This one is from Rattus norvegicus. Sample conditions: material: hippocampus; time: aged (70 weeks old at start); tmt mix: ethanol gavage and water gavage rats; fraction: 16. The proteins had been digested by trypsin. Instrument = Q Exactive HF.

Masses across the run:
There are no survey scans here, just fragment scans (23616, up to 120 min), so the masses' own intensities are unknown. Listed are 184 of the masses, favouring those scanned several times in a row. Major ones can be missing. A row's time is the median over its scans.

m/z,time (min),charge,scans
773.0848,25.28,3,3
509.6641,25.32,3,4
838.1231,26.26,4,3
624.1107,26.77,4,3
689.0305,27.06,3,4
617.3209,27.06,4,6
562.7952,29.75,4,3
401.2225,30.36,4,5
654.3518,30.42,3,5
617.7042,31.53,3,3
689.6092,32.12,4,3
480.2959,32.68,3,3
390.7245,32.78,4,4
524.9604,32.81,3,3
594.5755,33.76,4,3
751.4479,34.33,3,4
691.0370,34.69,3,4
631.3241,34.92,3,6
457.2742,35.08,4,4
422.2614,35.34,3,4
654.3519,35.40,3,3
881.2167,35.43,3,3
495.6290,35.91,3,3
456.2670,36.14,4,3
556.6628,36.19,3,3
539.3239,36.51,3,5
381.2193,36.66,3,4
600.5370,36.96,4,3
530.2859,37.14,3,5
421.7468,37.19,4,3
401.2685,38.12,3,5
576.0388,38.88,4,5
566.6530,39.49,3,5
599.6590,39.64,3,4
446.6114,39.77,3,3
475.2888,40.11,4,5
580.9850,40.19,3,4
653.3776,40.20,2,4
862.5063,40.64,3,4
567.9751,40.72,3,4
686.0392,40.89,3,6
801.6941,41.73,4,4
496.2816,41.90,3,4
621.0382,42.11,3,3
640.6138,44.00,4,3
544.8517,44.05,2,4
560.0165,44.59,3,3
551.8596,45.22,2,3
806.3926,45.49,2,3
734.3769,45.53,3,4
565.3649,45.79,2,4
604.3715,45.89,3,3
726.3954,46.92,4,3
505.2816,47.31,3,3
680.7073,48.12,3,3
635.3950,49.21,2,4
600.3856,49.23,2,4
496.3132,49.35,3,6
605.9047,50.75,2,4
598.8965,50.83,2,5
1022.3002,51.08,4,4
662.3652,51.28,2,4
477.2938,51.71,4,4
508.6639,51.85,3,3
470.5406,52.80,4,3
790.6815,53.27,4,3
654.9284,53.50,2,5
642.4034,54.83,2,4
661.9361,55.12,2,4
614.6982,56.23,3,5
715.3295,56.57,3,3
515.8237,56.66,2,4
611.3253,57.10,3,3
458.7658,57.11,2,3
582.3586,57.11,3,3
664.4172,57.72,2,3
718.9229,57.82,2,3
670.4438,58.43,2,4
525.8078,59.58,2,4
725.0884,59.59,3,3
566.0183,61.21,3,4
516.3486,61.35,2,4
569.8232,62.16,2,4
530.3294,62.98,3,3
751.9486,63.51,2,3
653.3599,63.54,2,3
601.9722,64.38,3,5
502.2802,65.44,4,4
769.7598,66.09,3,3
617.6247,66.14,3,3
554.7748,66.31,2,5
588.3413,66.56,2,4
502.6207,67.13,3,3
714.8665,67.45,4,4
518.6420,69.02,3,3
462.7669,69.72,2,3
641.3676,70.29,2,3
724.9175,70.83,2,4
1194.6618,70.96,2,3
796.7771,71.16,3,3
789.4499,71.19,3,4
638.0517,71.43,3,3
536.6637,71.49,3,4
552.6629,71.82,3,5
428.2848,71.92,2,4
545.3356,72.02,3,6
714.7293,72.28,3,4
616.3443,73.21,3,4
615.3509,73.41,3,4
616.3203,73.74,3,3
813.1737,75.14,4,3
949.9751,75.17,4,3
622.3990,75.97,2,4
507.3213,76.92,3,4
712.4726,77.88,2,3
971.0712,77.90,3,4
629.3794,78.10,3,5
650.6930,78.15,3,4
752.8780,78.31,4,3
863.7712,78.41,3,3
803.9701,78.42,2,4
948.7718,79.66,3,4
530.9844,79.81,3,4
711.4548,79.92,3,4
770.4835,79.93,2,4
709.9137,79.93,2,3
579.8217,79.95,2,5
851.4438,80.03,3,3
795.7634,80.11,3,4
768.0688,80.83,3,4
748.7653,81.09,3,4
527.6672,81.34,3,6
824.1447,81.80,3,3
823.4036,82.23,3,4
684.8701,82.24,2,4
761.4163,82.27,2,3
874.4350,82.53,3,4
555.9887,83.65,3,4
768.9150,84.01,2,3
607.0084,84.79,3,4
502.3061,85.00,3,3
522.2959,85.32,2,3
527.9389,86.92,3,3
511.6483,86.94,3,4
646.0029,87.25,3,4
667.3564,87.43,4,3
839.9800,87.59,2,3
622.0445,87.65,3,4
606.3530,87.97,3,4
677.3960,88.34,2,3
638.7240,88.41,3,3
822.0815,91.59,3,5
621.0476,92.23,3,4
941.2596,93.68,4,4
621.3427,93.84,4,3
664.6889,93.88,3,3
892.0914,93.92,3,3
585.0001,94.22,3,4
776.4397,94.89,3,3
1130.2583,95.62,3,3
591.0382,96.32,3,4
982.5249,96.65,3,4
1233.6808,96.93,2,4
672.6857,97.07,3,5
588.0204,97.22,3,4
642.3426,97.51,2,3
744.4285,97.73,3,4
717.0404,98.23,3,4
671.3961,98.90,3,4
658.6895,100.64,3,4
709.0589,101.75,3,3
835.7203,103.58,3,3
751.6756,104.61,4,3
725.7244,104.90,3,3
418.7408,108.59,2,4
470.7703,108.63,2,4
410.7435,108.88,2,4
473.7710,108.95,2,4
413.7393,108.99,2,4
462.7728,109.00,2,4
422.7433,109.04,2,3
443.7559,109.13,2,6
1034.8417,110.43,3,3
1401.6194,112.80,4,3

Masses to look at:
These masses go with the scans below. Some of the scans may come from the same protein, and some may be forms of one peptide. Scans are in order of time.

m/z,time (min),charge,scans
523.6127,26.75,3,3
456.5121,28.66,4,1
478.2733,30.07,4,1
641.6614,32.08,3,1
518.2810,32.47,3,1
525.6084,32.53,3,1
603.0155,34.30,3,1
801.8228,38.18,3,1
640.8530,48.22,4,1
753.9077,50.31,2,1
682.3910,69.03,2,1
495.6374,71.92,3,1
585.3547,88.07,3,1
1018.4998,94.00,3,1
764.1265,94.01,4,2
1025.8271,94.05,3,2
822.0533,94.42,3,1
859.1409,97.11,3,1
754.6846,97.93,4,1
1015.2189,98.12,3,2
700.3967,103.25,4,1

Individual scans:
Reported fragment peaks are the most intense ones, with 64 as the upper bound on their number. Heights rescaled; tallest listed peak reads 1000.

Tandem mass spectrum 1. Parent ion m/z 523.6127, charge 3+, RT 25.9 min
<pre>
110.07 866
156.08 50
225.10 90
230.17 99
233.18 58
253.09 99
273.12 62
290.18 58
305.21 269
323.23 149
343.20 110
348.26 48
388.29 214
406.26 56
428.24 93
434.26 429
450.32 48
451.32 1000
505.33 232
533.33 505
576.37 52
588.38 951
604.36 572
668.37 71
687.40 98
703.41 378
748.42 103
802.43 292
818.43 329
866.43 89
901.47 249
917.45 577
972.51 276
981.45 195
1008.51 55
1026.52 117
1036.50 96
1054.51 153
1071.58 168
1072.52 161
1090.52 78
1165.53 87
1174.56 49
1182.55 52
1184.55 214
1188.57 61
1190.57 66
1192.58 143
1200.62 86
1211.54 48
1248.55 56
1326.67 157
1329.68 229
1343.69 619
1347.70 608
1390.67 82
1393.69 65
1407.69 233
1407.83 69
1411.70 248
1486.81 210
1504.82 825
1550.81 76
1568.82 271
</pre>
Peaks accounted for:
451.32,y(1)
588.38,y(2)
703.41,y(3)
818.43,y(4)
1036.50,y(6)
434.26,b(1)
533.33,b(2)
604.36,b(3)
866.43,b(5)
981.45,b(6)
343.20,y(3)-18^2+
901.47,y(5)-64
972.51,y(6)-64
1071.58,y(7)-64
687.40,b(4)-64
802.43,b(5)-64
917.45,b(6)-64
1054.51,b(7)-64
406.26,a(1)
505.33,a(2)
576.37,a(3)
1568.82,precursor
225.10,internal-DH-28
253.09,internal-DH
110.07,H immonium
305.21,cleaved tag
Plausible peptides: {"(tmtpro)-EVAM(ox)DDHK(tmtpro)": 0.95}

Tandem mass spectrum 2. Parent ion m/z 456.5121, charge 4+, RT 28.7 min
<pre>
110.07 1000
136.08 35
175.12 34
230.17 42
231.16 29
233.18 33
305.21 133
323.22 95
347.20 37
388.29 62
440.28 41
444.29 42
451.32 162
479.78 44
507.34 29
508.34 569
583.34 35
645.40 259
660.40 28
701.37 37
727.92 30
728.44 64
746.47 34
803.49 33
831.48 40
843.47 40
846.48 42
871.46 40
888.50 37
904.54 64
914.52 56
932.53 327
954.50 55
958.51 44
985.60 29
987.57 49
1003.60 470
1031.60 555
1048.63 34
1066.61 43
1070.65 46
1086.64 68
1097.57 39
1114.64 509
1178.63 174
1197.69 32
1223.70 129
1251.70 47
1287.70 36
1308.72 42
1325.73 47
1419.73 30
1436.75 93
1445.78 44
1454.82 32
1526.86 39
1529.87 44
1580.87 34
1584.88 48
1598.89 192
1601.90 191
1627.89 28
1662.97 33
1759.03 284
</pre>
Peaks accounted for:
451.32,y(1)
508.34,y(2)
645.40,y(3)
231.16,b(1)^2+
831.48,b(4)
932.53,b(5)
1031.60,b(6)
1178.63,b(7)
728.44,y(4)-64
701.37,b(3)-17
914.52,b(5)-18
1114.64,b(7)-64
1251.70,b(8)-64
1308.72,b(9)-64
803.49,a(4)
904.54,a(5)
1003.60,a(6)
110.07,H immonium
305.21,cleaved tag
Plausible peptides: {"(tmtpro)-RPC(cam)LTVM(ox)HGK(tmtpro)": 0.99}

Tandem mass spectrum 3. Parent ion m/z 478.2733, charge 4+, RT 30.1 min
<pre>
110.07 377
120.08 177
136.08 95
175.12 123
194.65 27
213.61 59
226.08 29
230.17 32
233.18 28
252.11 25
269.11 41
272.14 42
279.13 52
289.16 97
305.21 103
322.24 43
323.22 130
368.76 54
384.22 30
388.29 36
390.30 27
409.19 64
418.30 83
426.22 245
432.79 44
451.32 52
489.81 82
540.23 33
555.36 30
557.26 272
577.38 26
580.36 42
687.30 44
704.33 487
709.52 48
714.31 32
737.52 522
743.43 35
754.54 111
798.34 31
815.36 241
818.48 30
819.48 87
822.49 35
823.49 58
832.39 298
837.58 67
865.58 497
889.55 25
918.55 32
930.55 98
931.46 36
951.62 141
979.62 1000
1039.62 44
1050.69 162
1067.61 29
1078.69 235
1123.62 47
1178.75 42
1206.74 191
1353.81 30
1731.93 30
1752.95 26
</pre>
Peaks accounted for:
175.12,y(1)
289.16,y(2)
426.22,y(3)
213.61,y(3)^2+
557.26,y(4)
704.33,y(5)
832.39,y(6)
931.46,y(7)
737.52,b(1)
865.58,b(2)
979.62,b(3)
1078.69,b(4)
1206.74,b(5)
1353.81,b(6)
272.14,y(2)-17
409.19,y(3)-17
540.23,y(4)-17
687.30,y(5)-17
815.36,y(6)-17
709.52,a(1)
837.58,a(2)
951.62,a(3)
1050.69,a(4)
1178.75,a(5)
252.11,internal-HN
269.11,internal-MH
110.07,H immonium
120.08,F immonium
305.21,cleaved tag
Plausible peptides: {"(tmtpro)-K(tmtpro)QNVQFMHNR": 0.99}

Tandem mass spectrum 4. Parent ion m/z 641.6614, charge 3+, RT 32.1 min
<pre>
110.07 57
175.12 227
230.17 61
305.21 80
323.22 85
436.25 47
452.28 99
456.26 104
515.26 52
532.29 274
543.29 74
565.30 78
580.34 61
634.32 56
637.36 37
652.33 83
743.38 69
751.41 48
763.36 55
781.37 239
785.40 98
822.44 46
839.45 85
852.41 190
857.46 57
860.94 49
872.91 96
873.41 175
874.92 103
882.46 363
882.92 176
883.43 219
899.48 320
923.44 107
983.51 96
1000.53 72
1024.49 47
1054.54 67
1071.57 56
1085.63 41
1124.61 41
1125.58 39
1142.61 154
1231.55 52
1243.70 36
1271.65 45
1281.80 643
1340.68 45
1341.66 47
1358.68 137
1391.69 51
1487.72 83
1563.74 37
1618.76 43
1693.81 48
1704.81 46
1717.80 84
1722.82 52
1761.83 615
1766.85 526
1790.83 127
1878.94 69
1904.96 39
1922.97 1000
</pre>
Peaks accounted for:
175.12,y(1)
532.29,y(4)
899.48,y(8)
1000.53,y(9)
1071.57,y(10)
1142.61,y(11)
1271.65,y(12)
1358.68,y(13)
1487.72,y(14)
436.25,b(1)
565.30,b(2)
652.33,b(3)
781.37,b(4)
852.41,b(5)
923.44,b(6)
1024.49,b(7)
1391.69,b(11)
515.26,y(4)-17
785.40,y(7)-17
882.46,y(8)-17
983.51,y(9)-17
1054.54,y(10)-17
1125.58,y(11)-17
1340.68,y(13)-18
1341.66,y(13)-17
634.32,b(3)-18
763.36,b(4)-18
1922.97,precursor
305.21,cleaved tag
Plausible peptides: {"(tmtpro)-MESEAATPGGRPPYR": 0.99}

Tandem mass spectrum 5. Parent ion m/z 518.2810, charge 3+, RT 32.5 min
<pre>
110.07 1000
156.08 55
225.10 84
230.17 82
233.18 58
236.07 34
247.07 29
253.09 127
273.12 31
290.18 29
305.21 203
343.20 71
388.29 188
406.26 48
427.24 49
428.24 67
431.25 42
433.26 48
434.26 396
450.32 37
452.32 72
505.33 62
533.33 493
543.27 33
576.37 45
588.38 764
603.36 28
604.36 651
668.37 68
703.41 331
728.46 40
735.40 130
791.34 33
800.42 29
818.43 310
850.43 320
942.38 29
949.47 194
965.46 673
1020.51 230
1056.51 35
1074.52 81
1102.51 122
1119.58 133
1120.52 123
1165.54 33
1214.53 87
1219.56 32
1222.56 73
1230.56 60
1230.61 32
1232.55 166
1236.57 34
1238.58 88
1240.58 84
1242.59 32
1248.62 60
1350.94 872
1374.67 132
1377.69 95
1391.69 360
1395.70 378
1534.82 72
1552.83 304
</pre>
Relative to scan 1, this peptide measures about 16.00 Da lighter. Shared peaks include scan 1's b(1), b(2), b(3), y(2), y(3) and y(4). Shifted by that mass: scan 1's b(5) to 850.43, b(6) to 965.46, y(6) to 1020.51.
Peaks accounted for:
588.38,y(2)
703.41,y(3)
818.43,y(4)
949.47,y(5)
1020.51,y(6)
1119.58,y(7)
434.26,b(1)
533.33,b(2)
604.36,b(3)
735.40,b(4)
850.43,b(5)
965.46,b(6)
1102.51,b(7)
343.20,y(3)-18^2+
800.42,y(4)-18
406.26,a(1)
505.33,a(2)
576.37,a(3)
1074.52,a(7)
1552.83,precursor
225.10,internal-DH-28
247.07,internal-MD
253.09,internal-DH
110.07,H immonium
305.21,cleaved tag
Plausible peptides: {"(tmtpro)-EVAMDDHK(tmtpro)": 0.99}

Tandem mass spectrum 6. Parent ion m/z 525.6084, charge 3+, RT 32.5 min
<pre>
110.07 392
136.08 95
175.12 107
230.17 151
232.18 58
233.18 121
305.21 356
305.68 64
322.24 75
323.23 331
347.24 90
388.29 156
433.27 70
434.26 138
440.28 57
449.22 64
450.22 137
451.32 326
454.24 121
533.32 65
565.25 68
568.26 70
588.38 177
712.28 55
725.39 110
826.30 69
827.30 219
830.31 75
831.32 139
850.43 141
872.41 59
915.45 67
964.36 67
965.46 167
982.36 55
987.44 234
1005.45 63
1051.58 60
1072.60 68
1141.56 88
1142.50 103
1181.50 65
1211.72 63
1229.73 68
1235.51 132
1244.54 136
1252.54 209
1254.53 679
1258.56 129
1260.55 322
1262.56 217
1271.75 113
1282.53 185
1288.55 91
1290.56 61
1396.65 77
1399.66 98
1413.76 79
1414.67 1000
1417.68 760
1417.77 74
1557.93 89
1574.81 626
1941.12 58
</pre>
Compared with scan 5, the neutral mass is about 21.98 Da heavier. Recurring here: that scan's b(1), b(2), b(5) and y(2). Shifted by that mass: that scan's b(6) to 987.44, y(3) to 725.39, y(7) to 1141.56.
Peaks accounted for:
451.32,y(1)
588.38,y(2)
725.39,y(3)
1141.56,y(7)
434.26,b(1)
533.32,b(2)
850.43,b(5)
987.44,b(6)
1574.81,precursor
110.07,H immonium
305.21,cleaved tag
Plausible peptides: {"(tmtpro)-EVAMDDHK(tmtpro) and a sodium ion in place of a proton (+21.982 Da), position not fixed by the fragments": 0.90}

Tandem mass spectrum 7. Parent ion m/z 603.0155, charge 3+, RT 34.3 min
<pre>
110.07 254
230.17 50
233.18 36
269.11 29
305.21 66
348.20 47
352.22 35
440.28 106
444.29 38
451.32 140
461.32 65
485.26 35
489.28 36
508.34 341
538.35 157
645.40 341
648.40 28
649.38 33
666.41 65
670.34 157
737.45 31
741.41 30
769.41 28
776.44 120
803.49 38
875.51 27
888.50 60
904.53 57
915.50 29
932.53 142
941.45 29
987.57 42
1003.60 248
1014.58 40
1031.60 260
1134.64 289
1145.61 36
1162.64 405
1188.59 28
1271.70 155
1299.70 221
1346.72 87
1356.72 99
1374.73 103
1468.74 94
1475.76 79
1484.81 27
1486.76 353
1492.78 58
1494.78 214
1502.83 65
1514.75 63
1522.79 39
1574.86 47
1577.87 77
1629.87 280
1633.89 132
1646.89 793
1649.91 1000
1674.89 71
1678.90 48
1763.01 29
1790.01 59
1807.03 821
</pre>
Compared with scan 2, the neutral mass is about 15.99 Da lighter. Recurring here: that scan's b(5), b(6), y(1), y(2) and y(3). Moved by the same mass: scan 2's b(7) to 1162.64.
Peaks accounted for:
451.32,y(1)
508.34,y(2)
645.40,y(3)
776.44,y(4)
875.51,y(5)
1346.72,y(9)
461.32,b(1)
932.53,b(5)
1031.60,b(6)
1162.64,b(7)
1299.70,b(8)
1356.72,b(9)
915.50,b(5)-17
1014.58,b(6)-17
1145.61,b(7)-17
904.53,a(5)
1003.60,a(6)
1134.64,a(7)
1271.70,a(8)
1807.03,precursor
110.07,H immonium
305.21,cleaved tag
Plausible peptides: {"(tmtpro)-RPC(cam)LTVMHGK(tmtpro)": 0.99}

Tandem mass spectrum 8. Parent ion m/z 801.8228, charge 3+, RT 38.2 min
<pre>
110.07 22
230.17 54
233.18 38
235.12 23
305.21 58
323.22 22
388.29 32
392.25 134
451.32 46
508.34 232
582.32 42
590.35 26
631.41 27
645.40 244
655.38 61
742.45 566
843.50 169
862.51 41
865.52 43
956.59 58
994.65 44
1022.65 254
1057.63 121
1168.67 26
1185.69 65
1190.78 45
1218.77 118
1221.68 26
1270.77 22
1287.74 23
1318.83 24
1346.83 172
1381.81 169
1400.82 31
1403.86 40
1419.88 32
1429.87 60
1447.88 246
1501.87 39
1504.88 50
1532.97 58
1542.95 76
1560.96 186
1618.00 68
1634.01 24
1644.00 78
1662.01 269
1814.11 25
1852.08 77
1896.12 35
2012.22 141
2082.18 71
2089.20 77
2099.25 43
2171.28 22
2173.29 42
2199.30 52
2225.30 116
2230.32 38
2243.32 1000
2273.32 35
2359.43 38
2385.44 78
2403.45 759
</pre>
Peaks accounted for:
451.32,y(1)
508.34,y(2)
645.40,y(3)
742.45,y(4)
843.50,y(5)
956.59,y(6)
1057.63,y(7)
1185.69,y(8)
1381.81,y(10)
1814.11,y(11)
2012.22,y(13)
392.25,b(1)
590.35,b(3)
1022.65,b(4)
1218.77,b(6)
1346.83,b(7)
1447.88,b(8)
1560.96,b(9)
1662.01,b(10)
1896.12,b(12)
1168.67,y(8)-17
1429.87,b(8)-18
1542.95,b(9)-18
1644.00,b(10)-18
994.65,a(4)
1190.78,a(6)
1318.83,a(7)
1419.88,a(8)
1532.97,a(9)
1634.01,a(10)
2403.45,precursor
235.12,internal-PH
631.41,internal-PTK(tmtpro)
110.07,H immonium
305.21,cleaved tag
Plausible peptides: {"(tmtpro)-SPTK(tmtpro)PVQTITPHGK(tmtpro)": 0.99}

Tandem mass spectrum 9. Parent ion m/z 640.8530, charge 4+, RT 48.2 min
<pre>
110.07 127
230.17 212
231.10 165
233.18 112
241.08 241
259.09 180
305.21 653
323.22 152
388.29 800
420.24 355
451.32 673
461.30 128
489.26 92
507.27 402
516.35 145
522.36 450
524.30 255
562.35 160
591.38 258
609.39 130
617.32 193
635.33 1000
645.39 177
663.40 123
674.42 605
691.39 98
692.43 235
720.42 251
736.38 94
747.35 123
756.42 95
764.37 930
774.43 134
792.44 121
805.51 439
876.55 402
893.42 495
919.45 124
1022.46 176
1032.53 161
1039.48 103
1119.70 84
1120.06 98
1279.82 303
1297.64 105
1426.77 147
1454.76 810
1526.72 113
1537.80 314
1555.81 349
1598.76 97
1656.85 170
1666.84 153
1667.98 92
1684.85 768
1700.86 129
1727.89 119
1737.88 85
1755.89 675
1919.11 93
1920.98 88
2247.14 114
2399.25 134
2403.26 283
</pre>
Peaks accounted for:
451.32,y(1)
522.36,y(2)
609.39,y(3)
692.43,y(4)
805.51,y(5)
876.55,y(6)
1667.98,y(10)
420.24,b(1)
507.27,b(2)
635.33,b(3)
764.37,b(4)
893.42,b(5)
1022.46,b(6)
1454.76,b(7)
1555.81,b(8)
1684.85,b(9)
1755.89,b(10)
591.38,y(3)-18
674.42,y(4)-18
489.26,b(2)-18
617.32,b(3)-18
747.35,b(4)-17
1537.80,b(8)-18
1666.84,b(9)-18
1737.88,b(10)-18
736.38,a(4)
1426.77,a(7)
1656.85,a(9)
1727.89,a(10)
231.10,internal-TE
241.08,internal-EE-18
259.09,internal-EE
562.35,internal-EK(tmtpro)
645.39,internal-EK(tmtpro)T-18
663.40,internal-EK(tmtpro)T
691.39,internal-EEK(tmtpro)
792.44,internal-EEK(tmtpro)T
305.21,cleaved tag
Plausible peptides: {"(tmtpro)-DSQEEEK(tmtpro)TEALT(-h2o)SAK(tmtpro)": 0.75, "(tmtpro)-DSQEEEK(tmtpro)TEALTS(-h2o)AK(tmtpro)": 0.15}

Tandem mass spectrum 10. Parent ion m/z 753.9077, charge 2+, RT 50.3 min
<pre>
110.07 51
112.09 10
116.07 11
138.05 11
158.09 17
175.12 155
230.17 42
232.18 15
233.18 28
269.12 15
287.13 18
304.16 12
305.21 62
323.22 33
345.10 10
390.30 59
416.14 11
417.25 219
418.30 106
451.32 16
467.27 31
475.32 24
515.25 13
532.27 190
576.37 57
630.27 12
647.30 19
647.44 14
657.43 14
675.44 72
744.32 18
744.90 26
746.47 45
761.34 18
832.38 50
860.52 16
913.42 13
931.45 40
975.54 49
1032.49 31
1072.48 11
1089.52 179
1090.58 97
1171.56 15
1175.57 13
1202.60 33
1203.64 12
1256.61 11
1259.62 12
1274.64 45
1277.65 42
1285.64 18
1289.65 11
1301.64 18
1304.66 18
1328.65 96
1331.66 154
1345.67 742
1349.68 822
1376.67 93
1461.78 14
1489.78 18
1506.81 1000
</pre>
Peaks accounted for:
175.12,y(1)
304.16,y(2)
417.25,y(3)
532.27,y(4)
647.30,y(5)
761.34,y(6)
832.38,y(7)
931.45,y(8)
1032.49,y(9)
1089.52,y(10)
418.30,b(1)
475.32,b(2)
576.37,b(3)
675.44,b(4)
746.47,b(5)
860.52,b(6)
975.54,b(7)
1090.58,b(8)
1203.64,b(9)
158.09,y(1)-17
287.13,y(2)-17
515.25,y(4)-17
630.27,y(5)-17
744.32,y(6)-17
1072.48,y(10)-17
657.43,b(4)-18
390.30,a(1)
647.44,a(4)
744.90,precursor-18^2+
1506.81,precursor
345.10,internal-NDD
416.14,internal-ANDD
112.09,R-17 immonium
305.21,cleaved tag
Plausible peptides: {"(tmtpro)-IGTVANDDLER": 0.99}

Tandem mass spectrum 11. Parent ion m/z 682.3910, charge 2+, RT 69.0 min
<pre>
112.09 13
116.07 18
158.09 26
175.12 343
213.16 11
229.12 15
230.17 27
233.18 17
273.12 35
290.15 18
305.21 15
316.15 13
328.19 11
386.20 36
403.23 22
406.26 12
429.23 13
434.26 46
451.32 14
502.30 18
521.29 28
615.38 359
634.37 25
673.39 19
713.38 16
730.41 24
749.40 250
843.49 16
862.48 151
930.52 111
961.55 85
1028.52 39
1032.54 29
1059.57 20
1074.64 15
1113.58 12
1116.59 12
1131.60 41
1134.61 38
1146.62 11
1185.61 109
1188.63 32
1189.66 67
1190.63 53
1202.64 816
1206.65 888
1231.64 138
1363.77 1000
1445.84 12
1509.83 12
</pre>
Peaks accounted for:
175.12,y(1)
290.15,y(2)
403.23,y(3)
502.30,y(4)
615.38,y(5)
730.41,y(6)
843.49,y(7)
930.52,y(8)
434.26,b(1)
521.29,b(2)
634.37,b(3)
749.40,b(4)
862.48,b(5)
961.55,b(6)
1074.64,b(7)
1189.66,b(8)
158.09,y(1)-17
273.12,y(2)-17
386.20,y(3)-17
713.38,y(6)-17
406.26,a(1)
673.39,precursor-18^2+
1363.77,precursor
316.15,internal-SID
328.19,internal-DLV
429.23,internal-SIDL
112.09,R-17 immonium
305.21,cleaved tag
Plausible peptides: {"(tmtpro)-ESIDLVLDR": 0.99}

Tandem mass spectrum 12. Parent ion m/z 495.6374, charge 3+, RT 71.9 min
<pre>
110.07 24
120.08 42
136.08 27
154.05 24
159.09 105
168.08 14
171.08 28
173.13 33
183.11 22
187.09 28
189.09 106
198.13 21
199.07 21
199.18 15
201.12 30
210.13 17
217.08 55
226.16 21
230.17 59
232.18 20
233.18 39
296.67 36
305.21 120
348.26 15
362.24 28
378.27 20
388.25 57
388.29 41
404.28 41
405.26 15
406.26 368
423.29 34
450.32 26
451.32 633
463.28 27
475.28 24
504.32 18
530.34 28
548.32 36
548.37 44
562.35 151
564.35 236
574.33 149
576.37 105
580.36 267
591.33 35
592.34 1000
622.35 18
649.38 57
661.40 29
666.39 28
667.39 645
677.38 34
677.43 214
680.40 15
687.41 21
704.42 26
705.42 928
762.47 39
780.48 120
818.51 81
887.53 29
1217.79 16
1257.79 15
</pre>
Peaks accounted for:
451.32,y(1)
226.16,y(1)^2+
580.36,y(2)
667.39,y(3)
780.48,y(4)
406.26,b(1)
592.34,b(2)
705.42,b(3)
818.51,b(4)
562.35,y(2)-18
649.38,y(3)-18
762.47,y(4)-18
574.33,b(2)-18
687.41,b(3)-18
887.53,b(5)-18
378.27,a(1)
564.35,a(2)
677.43,a(3)
173.13,internal-LS-28
183.11,internal-LS-18
189.09,internal-SE-28
199.07,internal-SE-18
201.12,internal-LS
217.08,internal-SE
159.09,W immonium
305.21,cleaved tag
Plausible peptides: {"(tmtpro)-TWLLSEK(tmtpro)": 0.99}

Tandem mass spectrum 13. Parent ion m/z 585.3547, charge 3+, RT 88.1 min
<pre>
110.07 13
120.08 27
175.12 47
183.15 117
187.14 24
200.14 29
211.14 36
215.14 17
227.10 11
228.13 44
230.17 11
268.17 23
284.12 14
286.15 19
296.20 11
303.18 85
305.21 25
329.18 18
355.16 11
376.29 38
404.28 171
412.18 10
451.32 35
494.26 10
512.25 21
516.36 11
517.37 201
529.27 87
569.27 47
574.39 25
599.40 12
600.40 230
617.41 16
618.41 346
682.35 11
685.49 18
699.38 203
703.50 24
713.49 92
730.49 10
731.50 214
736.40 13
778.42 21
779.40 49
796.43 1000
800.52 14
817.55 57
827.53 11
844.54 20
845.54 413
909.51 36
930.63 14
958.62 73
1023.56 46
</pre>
Peaks accounted for:
175.12,y(1)
303.18,y(2)
529.27,y(4)
699.38,y(6)
796.43,y(7)
909.51,y(8)
1023.56,y(9)
404.28,b(1)
517.37,b(2)
618.41,b(3)
731.50,b(4)
845.54,b(5)
958.62,b(6)
286.15,y(2)-17
512.25,y(4)-17
569.27,y(5)-17
682.35,y(6)-17
778.42,y(7)-18
779.40,y(7)-17
600.40,b(3)-18
713.49,b(4)-18
827.53,b(5)-18
376.29,a(1)
703.50,a(4)
817.55,a(5)
930.63,a(6)
183.15,internal-LP-28
187.14,internal-IT-28
200.14,internal-LN-28
211.14,internal-LP
215.14,internal-IT
227.10,internal-PE
228.13,internal-LN
268.17,internal-PLG
284.12,internal-GPE
329.18,internal-TLN
355.16,internal-PEQ
412.18,internal-GPEQ
494.26,internal-PLGPE
305.21,cleaved tag
Plausible peptides: {"(tmtpro)-VITLNLPLGPEQR": 0.99}

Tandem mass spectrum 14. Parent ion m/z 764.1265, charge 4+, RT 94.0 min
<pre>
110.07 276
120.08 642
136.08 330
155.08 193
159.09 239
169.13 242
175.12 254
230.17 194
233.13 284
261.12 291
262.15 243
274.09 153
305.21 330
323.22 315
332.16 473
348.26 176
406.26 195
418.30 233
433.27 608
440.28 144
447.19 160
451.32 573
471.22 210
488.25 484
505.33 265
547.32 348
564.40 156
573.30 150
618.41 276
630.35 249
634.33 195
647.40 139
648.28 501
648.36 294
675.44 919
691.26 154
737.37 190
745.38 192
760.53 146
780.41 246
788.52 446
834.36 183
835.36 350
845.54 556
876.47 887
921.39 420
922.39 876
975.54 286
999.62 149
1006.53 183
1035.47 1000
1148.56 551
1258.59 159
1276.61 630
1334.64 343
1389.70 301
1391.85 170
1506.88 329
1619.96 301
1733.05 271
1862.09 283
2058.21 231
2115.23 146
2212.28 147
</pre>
Peaks accounted for:
175.12,y(1)
262.15,y(2)
488.25,y(4)
648.28,y(5)
834.36,y(6)
921.39,y(7)
433.27,b(1)
547.32,b(2)
648.36,b(3)
876.47,b(5)
975.54,b(6)
1334.64,b(9)
471.22,y(4)-17
1258.59,y(10)-17
630.35,b(3)-18
745.38,b(4)-18
332.16,internal-PYA
447.19,internal-DPYA
573.30,internal-PYAIQ
136.08,Y immonium
159.09,W immonium
305.21,cleaved tag
Plausible peptides: {"(tmtpro)-QNTDIVDEDPYAIQIISWC(cam)PESR": 0.99}

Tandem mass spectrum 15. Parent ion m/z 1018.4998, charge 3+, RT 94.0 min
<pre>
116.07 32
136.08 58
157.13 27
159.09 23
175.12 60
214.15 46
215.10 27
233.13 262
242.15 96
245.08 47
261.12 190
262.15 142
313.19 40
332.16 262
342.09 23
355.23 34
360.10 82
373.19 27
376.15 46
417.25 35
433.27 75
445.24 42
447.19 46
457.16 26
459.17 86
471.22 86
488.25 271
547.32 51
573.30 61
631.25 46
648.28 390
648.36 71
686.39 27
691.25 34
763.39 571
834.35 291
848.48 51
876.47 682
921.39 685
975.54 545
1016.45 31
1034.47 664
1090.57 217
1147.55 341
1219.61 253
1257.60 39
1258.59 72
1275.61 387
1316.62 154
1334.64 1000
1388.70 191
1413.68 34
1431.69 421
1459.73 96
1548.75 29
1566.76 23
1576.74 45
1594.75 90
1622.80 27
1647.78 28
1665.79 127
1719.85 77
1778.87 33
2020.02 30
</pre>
Same neutral mass as scan 14, at another charge and at about the same time. Recurring here: that scan's b(6), b(9), y(1), y(2), y(4), y(5), y(6) and y(7).
Peaks accounted for:
175.12,y(1)
262.15,y(2)
488.25,y(4)
648.28,y(5)
834.35,y(6)
921.39,y(7)
1034.47,y(8)
1147.55,y(9)
1275.61,y(10)
1388.70,y(11)
1459.73,y(12)
1622.80,y(13)
1719.85,y(14)
433.27,b(1)
547.32,b(2)
648.36,b(3)
763.39,b(4)
876.47,b(5)
975.54,b(6)
1090.57,b(7)
1219.61,b(8)
1334.64,b(9)
1431.69,b(10)
1594.75,b(11)
1665.79,b(12)
1778.87,b(13)
2020.02,b(15)
471.22,y(4)-17
631.25,y(5)-17
1016.45,y(8)-18
1257.60,y(10)-18
1258.59,y(10)-17
1316.62,b(9)-18
1413.68,b(10)-18
1576.74,b(11)-18
1647.78,b(12)-18
848.48,a(5)
1566.76,a(11)
214.15,internal-IQ-28
215.10,internal-VD
233.13,internal-PY-28
242.15,internal-IQ
245.08,internal-DE
261.12,internal-PY
313.19,internal-AIQ
332.16,internal-PYA
342.09,internal-DED-18
355.23,internal-IQI
360.10,internal-DED
376.15,internal-DPY
445.24,internal-PYAI
447.19,internal-DPYA
457.16,internal-DEDP
459.17,internal-VDED
573.30,internal-PYAIQ
686.39,internal-PYAIQI
136.08,Y immonium
159.09,W immonium
Plausible peptides: {"(tmtpro)-QNTDIVDEDPYAIQIISWC(cam)PESR": 0.99}

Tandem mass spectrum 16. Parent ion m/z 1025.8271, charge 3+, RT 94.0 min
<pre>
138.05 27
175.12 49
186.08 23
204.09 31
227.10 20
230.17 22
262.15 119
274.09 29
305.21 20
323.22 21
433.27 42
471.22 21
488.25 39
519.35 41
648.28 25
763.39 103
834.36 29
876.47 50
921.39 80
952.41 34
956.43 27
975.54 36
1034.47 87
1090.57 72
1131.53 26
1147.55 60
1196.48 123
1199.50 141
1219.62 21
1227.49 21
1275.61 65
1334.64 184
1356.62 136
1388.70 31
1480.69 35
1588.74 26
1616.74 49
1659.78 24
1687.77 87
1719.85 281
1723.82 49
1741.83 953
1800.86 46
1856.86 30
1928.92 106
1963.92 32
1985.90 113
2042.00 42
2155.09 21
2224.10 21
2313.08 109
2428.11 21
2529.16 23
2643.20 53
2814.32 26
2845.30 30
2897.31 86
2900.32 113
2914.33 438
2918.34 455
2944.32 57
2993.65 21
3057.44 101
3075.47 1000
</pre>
Relative to scan 15, the neutral mass is about 21.98 Da heavier. The peaks in common include scan 15's y(5), y(6), y(7), y(8), y(9), y(10), y(11) and y(14). Moved by the same mass: scan 15's b(9) to 1356.62, b(11) to 1616.74, b(12) to 1687.77, b(13) to 1800.86, b(15) to 2042.00.
Peaks accounted for:
175.12,y(1)
262.15,y(2)
488.25,y(4)
648.28,y(5)
834.36,y(6)
921.39,y(7)
1034.47,y(8)
1147.55,y(9)
1275.61,y(10)
1388.70,y(11)
1719.85,y(14)
1856.86,y(15)
1985.90,y(16)
2313.08,y(19)
2428.11,y(20)
2529.16,y(21)
2643.20,y(22)
433.27,b(1)
763.39,b(4)
876.47,b(5)
975.54,b(6)
1090.57,b(7)
1219.62,b(8)
1356.62,b(9)
1616.74,b(11)
1687.77,b(12)
1800.86,b(13)
1928.92,b(14)
2042.00,b(15)
2155.09,b(16)
2814.32,b(21)
471.22,y(4)-17
2224.10,b(17)-18
1588.74,a(11)
1659.78,a(12)
3075.47,precursor
305.21,cleaved tag
Plausible peptides: {"(tmtpro)-QNTDIVDEDPYAIQIISWC(cam)PESR with a sodium ion in place of a proton (+21.982 Da); the site is not settled": 0.90}

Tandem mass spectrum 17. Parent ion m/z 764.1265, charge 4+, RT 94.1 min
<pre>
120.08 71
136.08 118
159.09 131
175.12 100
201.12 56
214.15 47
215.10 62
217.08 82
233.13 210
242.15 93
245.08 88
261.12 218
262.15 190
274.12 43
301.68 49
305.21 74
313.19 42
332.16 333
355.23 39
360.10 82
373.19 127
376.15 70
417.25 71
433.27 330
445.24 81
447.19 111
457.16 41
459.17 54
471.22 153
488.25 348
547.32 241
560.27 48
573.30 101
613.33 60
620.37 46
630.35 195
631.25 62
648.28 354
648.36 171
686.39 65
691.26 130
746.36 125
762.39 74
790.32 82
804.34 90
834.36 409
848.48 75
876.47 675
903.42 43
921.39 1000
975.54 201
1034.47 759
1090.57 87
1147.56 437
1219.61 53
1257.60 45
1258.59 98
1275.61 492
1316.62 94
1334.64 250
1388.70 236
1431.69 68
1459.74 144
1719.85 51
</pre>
Same precursor as scan 14 and at about the same time. Recurring here: that scan's b(6), b(9), y(1), y(2), y(4), y(5), y(6) and y(7).
Peaks accounted for:
175.12,y(1)
262.15,y(2)
488.25,y(4)
648.28,y(5)
834.36,y(6)
921.39,y(7)
1034.47,y(8)
1147.56,y(9)
1275.61,y(10)
1388.70,y(11)
1459.74,y(12)
1719.85,y(14)
433.27,b(1)
547.32,b(2)
648.36,b(3)
876.47,b(5)
975.54,b(6)
1090.57,b(7)
1219.61,b(8)
1334.64,b(9)
1431.69,b(10)
471.22,y(4)-17
631.25,y(5)-17
1257.60,y(10)-18
1258.59,y(10)-17
630.35,b(3)-18
746.36,b(4)-17
1316.62,b(9)-18
620.37,a(3)
848.48,a(5)
201.12,internal-IS
214.15,internal-IQ-28
215.10,internal-VD
217.08,internal-TD
233.13,internal-PY-28
242.15,internal-IQ
245.08,internal-DE
261.12,internal-PY
274.12,internal-SW
313.19,internal-AIQ
332.16,internal-PYA
355.23,internal-IQI
360.10,internal-DED
376.15,internal-DPY
445.24,internal-PYAI
447.19,internal-DPYA
457.16,internal-DEDP
459.17,internal-VDED
573.30,internal-PYAIQ
686.39,internal-PYAIQI
136.08,Y immonium
159.09,W immonium
305.21,cleaved tag
Plausible peptides: {"(tmtpro)-QNTDIVDEDPYAIQIISWC(cam)PESR": 0.99}

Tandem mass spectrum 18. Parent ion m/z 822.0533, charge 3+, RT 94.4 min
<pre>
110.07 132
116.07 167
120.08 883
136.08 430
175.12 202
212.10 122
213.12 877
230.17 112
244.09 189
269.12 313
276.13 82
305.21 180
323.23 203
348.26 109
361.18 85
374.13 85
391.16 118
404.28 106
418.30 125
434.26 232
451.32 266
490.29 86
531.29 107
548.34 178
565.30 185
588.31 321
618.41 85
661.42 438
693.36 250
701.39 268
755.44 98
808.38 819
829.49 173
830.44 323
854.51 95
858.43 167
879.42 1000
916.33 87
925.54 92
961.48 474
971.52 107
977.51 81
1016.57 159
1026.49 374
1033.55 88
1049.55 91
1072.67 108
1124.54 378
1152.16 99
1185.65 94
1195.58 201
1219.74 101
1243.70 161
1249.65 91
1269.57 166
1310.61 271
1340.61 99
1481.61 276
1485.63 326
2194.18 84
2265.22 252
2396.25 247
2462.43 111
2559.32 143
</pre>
Peaks accounted for:
175.12,y(1)
361.18,y(3)
531.29,y(5)
588.31,y(6)
701.39,y(7)
830.44,y(8)
961.48,y(9)
1124.54,y(10)
1195.58,y(11)
1310.61,y(12)
434.26,b(1)
565.30,b(2)
693.36,b(3)
808.38,b(4)
879.42,b(5)
1026.49,b(6)
1269.57,b(8)
1340.61,b(9)
244.09,internal-QD
276.13,internal-FQ
391.16,internal-FQN(deam)
120.08,F immonium
136.08,Y immonium
305.21,cleaved tag
Plausible peptides: {"(tmtpro)-EMQDAFQN(deam)AYMELGGLGER": 0.99}

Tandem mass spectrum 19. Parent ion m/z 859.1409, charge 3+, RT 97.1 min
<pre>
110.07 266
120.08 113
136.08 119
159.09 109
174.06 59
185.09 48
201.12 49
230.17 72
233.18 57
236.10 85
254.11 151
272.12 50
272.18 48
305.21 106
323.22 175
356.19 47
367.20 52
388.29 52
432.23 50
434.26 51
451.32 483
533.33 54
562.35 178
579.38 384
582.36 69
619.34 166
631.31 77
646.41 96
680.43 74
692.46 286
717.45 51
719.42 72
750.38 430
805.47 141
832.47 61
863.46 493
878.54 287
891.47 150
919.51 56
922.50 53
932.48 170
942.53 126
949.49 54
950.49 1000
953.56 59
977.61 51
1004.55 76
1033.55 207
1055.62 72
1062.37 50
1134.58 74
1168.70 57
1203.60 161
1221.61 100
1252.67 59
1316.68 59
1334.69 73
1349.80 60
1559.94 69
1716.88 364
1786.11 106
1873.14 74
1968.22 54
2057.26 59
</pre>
Peaks accounted for:
451.32,y(1)
579.38,y(2)
692.46,y(3)
878.54,y(4)
977.61,y(5)
434.26,b(1)
619.34,b(3)
750.38,b(4)
863.46,b(5)
950.49,b(6)
1134.58,b(8)
1221.61,b(9)
1334.69,b(10)
562.35,y(2)-17
932.48,b(6)-18
1203.60,b(9)-18
1316.68,b(10)-18
922.50,a(6)
185.09,internal-SP
201.12,internal-LS
254.11,internal-SPS-18
272.12,internal-SPS
136.08,Y immonium
159.09,W immonium
305.21,cleaved tag
Plausible peptides: {"(tmtpro)-EGQMLSPSSLYTVWLQK(tmtpro)": 0.99}

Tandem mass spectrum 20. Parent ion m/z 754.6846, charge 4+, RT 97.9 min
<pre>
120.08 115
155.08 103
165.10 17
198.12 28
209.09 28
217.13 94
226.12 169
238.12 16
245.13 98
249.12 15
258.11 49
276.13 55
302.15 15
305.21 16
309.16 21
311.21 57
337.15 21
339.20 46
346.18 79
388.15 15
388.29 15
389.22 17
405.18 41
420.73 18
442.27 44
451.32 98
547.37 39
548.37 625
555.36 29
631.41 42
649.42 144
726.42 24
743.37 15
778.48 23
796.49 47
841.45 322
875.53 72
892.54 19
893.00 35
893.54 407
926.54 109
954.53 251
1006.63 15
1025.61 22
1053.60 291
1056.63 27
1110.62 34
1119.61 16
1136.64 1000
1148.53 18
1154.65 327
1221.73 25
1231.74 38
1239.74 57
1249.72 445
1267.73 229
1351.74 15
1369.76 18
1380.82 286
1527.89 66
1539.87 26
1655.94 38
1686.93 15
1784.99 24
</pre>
Peaks accounted for:
451.32,y(1)
548.37,y(2)
649.42,y(3)
796.49,y(4)
893.54,y(5)
1006.63,y(6)
1231.74,y(9)
442.27,b(1)
555.36,b(2)
726.42,b(4)
841.45,b(5)
954.53,b(6)
1053.60,b(7)
1154.65,b(8)
1267.73,b(9)
1380.82,b(10)
1527.89,b(11)
1655.94,b(12)
1784.99,b(13)
893.00,b(13)^2+
1110.62,b(18)^2+
631.41,y(3)-18
778.48,y(4)-18
875.53,y(5)-18
1136.64,b(8)-18
1249.72,b(9)-18
926.54,a(6)
1025.61,a(7)
1239.74,a(9)
155.08,internal-PG
217.13,internal-PF-28
226.12,internal-PGA
245.13,internal-PF
249.12,internal-FT
258.11,internal-QE
276.13,internal-FQ
339.20,internal-PGAL
346.18,internal-PFT
389.22,internal-IFQ
405.18,internal-FQE
120.08,F immonium
305.21,cleaved tag
Plausible peptides: {"(tmtpro)-HIGNDIVTIIFQEPGALPFTPK(tmtpro)": 0.99}

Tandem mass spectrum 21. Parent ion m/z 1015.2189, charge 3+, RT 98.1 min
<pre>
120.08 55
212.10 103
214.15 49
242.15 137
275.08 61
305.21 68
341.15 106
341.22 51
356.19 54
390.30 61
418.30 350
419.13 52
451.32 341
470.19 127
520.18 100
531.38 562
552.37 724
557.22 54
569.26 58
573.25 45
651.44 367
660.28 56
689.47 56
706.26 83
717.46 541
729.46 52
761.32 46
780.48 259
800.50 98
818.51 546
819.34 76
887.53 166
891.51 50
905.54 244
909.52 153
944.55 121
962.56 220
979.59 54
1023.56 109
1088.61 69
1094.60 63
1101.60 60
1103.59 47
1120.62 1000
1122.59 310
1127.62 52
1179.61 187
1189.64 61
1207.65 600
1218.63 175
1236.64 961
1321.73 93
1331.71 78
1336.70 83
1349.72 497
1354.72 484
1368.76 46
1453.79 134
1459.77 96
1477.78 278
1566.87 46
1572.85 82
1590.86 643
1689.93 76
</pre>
Peaks accounted for:
451.32,y(1)
552.37,y(2)
651.44,y(3)
780.48,y(4)
909.52,y(5)
1023.56,y(6)
1120.62,y(7)
1207.65,y(8)
1354.72,y(9)
1453.79,y(10)
1566.87,y(11)
418.30,b(1)
531.38,b(2)
717.46,b(3)
818.51,b(4)
905.54,b(5)
962.56,b(6)
1122.59,b(7)
1179.61,b(8)
1236.64,b(9)
1349.72,b(10)
1477.78,b(11)
1590.86,b(12)
1689.93,b(13)
891.51,y(5)-18
1103.59,y(7)-17
1189.64,y(8)-18
1336.70,y(9)-18
800.50,b(4)-18
887.53,b(5)-18
944.55,b(6)-18
1218.63,b(9)-18
1331.71,b(10)-18
1459.77,b(11)-18
1572.85,b(12)-18
390.30,a(1)
689.47,a(3)
1094.60,a(7)
1321.73,a(10)
212.10,internal-PN
214.15,internal-LQ-28
242.15,internal-LQ
275.08,internal-GC(cam)G
341.15,internal-PNE
341.22,internal-QLV
356.19,internal-GGLQ
470.19,internal-PNEE
569.26,internal-PNEEV
120.08,F immonium
305.21,cleaved tag
Plausible peptides: {"(tmtpro)-IIWTSGC(cam)GGLQLVFSPNEEVTK(tmtpro)": 0.99}

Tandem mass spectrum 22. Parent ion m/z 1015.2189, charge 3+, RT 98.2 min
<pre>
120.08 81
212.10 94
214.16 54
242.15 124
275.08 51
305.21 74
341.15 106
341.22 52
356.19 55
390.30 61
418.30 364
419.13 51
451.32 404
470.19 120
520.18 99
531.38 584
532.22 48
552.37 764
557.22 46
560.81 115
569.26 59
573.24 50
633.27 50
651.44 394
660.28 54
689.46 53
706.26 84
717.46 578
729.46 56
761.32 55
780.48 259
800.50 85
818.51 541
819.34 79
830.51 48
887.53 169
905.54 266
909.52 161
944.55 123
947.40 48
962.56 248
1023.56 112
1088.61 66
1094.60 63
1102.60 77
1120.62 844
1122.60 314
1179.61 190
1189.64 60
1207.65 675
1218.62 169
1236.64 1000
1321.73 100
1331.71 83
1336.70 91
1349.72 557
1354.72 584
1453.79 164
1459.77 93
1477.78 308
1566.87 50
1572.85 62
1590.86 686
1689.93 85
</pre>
The same precursor as scan 21 and at about the same time. Shared peaks include that scan's y(4), y(5), y(6), y(7), y(8), y(9), y(10) and y(11).
Peaks accounted for:
451.32,y(1)
552.37,y(2)
651.44,y(3)
780.48,y(4)
909.52,y(5)
1023.56,y(6)
1120.62,y(7)
560.81,y(7)^2+
1207.65,y(8)
1354.72,y(9)
1453.79,y(10)
1566.87,y(11)
418.30,b(1)
531.38,b(2)
717.46,b(3)
818.51,b(4)
905.54,b(5)
962.56,b(6)
1122.60,b(7)
1179.61,b(8)
1236.64,b(9)
1349.72,b(10)
1477.78,b(11)
1590.86,b(12)
1689.93,b(13)
1102.60,y(7)-18
1189.64,y(8)-18
1336.70,y(9)-18
800.50,b(4)-18
887.53,b(5)-18
944.55,b(6)-18
1218.62,b(9)-18
1331.71,b(10)-18
1459.77,b(11)-18
1572.85,b(12)-18
390.30,a(1)
689.46,a(3)
1094.60,a(7)
1321.73,a(10)
212.10,internal-PN
214.16,internal-LQ-28
242.15,internal-LQ
275.08,internal-GC(cam)G
341.15,internal-PNE
341.22,internal-QLV
356.19,internal-GGLQ
470.19,internal-PNEE
569.26,internal-PNEEV
120.08,F immonium
305.21,cleaved tag
Plausible peptides: {"(tmtpro)-IIWTSGC(cam)GGLQLVFSPNEEVTK(tmtpro)": 0.99}

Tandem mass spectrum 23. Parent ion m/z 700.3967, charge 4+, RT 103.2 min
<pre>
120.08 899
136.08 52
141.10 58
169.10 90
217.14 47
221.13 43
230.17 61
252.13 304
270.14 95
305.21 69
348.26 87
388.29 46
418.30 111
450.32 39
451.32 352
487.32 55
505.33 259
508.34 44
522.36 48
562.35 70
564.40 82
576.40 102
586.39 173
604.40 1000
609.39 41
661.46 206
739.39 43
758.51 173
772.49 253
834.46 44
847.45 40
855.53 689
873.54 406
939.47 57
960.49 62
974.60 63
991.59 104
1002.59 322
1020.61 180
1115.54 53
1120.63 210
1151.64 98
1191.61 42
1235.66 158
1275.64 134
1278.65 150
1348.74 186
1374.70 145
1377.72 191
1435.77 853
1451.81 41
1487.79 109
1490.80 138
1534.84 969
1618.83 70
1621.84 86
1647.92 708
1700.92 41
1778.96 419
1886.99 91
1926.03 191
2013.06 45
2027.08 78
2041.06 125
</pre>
Peaks accounted for:
451.32,y(1)
564.40,y(2)
661.46,y(3)
758.51,y(4)
1120.63,y(8)
1235.66,y(9)
1348.74,y(10)
1435.77,y(11)
1534.84,y(12)
1647.92,y(13)
1778.96,y(14)
1926.03,y(15)
2027.08,y(16)
418.30,b(1)
505.33,b(2)
604.40,b(3)
772.49,b(5)
873.54,b(6)
1020.61,b(7)
1151.64,b(8)
1886.99,b(15)
2041.06,b(17)
487.32,b(2)-18
586.39,b(3)-18
855.53,b(6)-18
1002.59,b(7)-18
576.40,a(3)
2013.06,a(17)
141.10,internal-PA-28
169.10,internal-PA
252.13,internal-PGP
270.14,internal-PAT
120.08,F immonium
305.21,cleaved tag
Plausible peptides: {"(tmtpro)-LSVPATFMLVSLDEGPGPPIK(tmtpro) + a sodium ion in place of a proton (+21.982 Da) (site open)": 0.90}

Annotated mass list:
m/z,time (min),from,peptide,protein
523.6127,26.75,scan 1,(tmtpro)-EVAM(ox)DDHK(tmtpro),Atp1a2
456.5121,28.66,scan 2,(tmtpro)-RPC(cam)LTVM(ox)HGK(tmtpro),Stxbp5
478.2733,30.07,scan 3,(tmtpro)-K(tmtpro)QNVQFMHNR,Usp9x
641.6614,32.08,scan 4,(tmtpro)-MESEAATPGGRPPYR,Sipa1l3
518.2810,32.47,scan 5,(tmtpro)-EVAMDDHK(tmtpro),Atp1a2
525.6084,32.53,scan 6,(tmtpro)-EVAMDDHK(tmtpro) with a sodium ion in place of a proton (+21.982 Da) (unlocalised),Atp1a2
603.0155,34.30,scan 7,(tmtpro)-RPC(cam)LTVMHGK(tmtpro),Stxbp5
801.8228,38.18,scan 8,(tmtpro)-SPTK(tmtpro)PVQTITPHGK(tmtpro),Stxbp5
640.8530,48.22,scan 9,(tmtpro)-DSQEEEK(tmtpro)TEALT(-h2o)SAK(tmtpro) (site uncertain),Gsn
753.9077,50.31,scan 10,(tmtpro)-IGTVANDDLER,Nbas
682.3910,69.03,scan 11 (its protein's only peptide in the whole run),(tmtpro)-ESIDLVLDR,Tuba8 (rests on one peptide)
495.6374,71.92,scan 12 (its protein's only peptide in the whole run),(tmtpro)-TWLLSEK(tmtpro),Tmem167b (rests on one peptide)
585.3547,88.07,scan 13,(tmtpro)-VITLNLPLGPEQR,Stxbp5
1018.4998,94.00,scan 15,(tmtpro)-QNTDIVDEDPYAIQIISWC(cam)PESR,Stxbp5
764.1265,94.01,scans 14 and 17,(tmtpro)-QNTDIVDEDPYAIQIISWC(cam)PESR,Stxbp5
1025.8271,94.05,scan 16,"(tmtpro)-QNTDIVDEDPYAIQIISWC(cam)PESR plus a sodium ion in place of a proton (+21.982 Da), site not determined",Stxbp5
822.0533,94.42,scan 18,(tmtpro)-EMQDAFQN(deam)AYMELGGLGER,Atp1a2
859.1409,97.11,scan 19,(tmtpro)-EGQMLSPSSLYTVWLQK(tmtpro),Nbas
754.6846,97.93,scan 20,(tmtpro)-HIGNDIVTIIFQEPGALPFTPK(tmtpro),Sipa1l3
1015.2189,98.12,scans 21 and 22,(tmtpro)-IIWTSGC(cam)GGLQLVFSPNEEVTK(tmtpro),Usp9x
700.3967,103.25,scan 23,(tmtpro)-LSVPATFMLVSLDEGPGPPIK(tmtpro) + a sodium ion in place of a proton (+21.982 Da) (site open),Usp9x

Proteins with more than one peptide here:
- Scans 1, 5, 6 and 18: 2 peptides of Sodium/potassium-transporting ATPase subunit alpha-2 (Atp1a2, P06686). These scans cover residues 36-43 and 530-548 of its 1020 residues.
- Scans 2, 7, 8, 13, 14, 15, 16 and 17: 4 peptides of Syntaxin-binding protein 5 (Stxbp5, Q9WU70). These scans cover residues 269-282, 325-334, 493-515 and 827-839 of its 1152 residues.
- Scans 3, 21, 22 and 23: 3 peptides of ubiquitinyl hydrolase 1 (Usp9x, A0A0G2K2C7). These scans cover residues 1250-1271, 1998-2007 and 2204-2224 of its 2559 residues.
- Scans 4 and 20: 2 peptides of Signal-induced proliferation-associated 1 like 3 (Sipa1l3, F1LYG2). These scans cover residues 711-732 and 1057-1071 of its 1776 residues.
- Scans 10 and 19: 2 peptides of NBAS subunit of NRZ tethering complex (Nbas, F1M0U5). These scans cover residues 1492-1502 and 1859-1875 of its 2393 residues.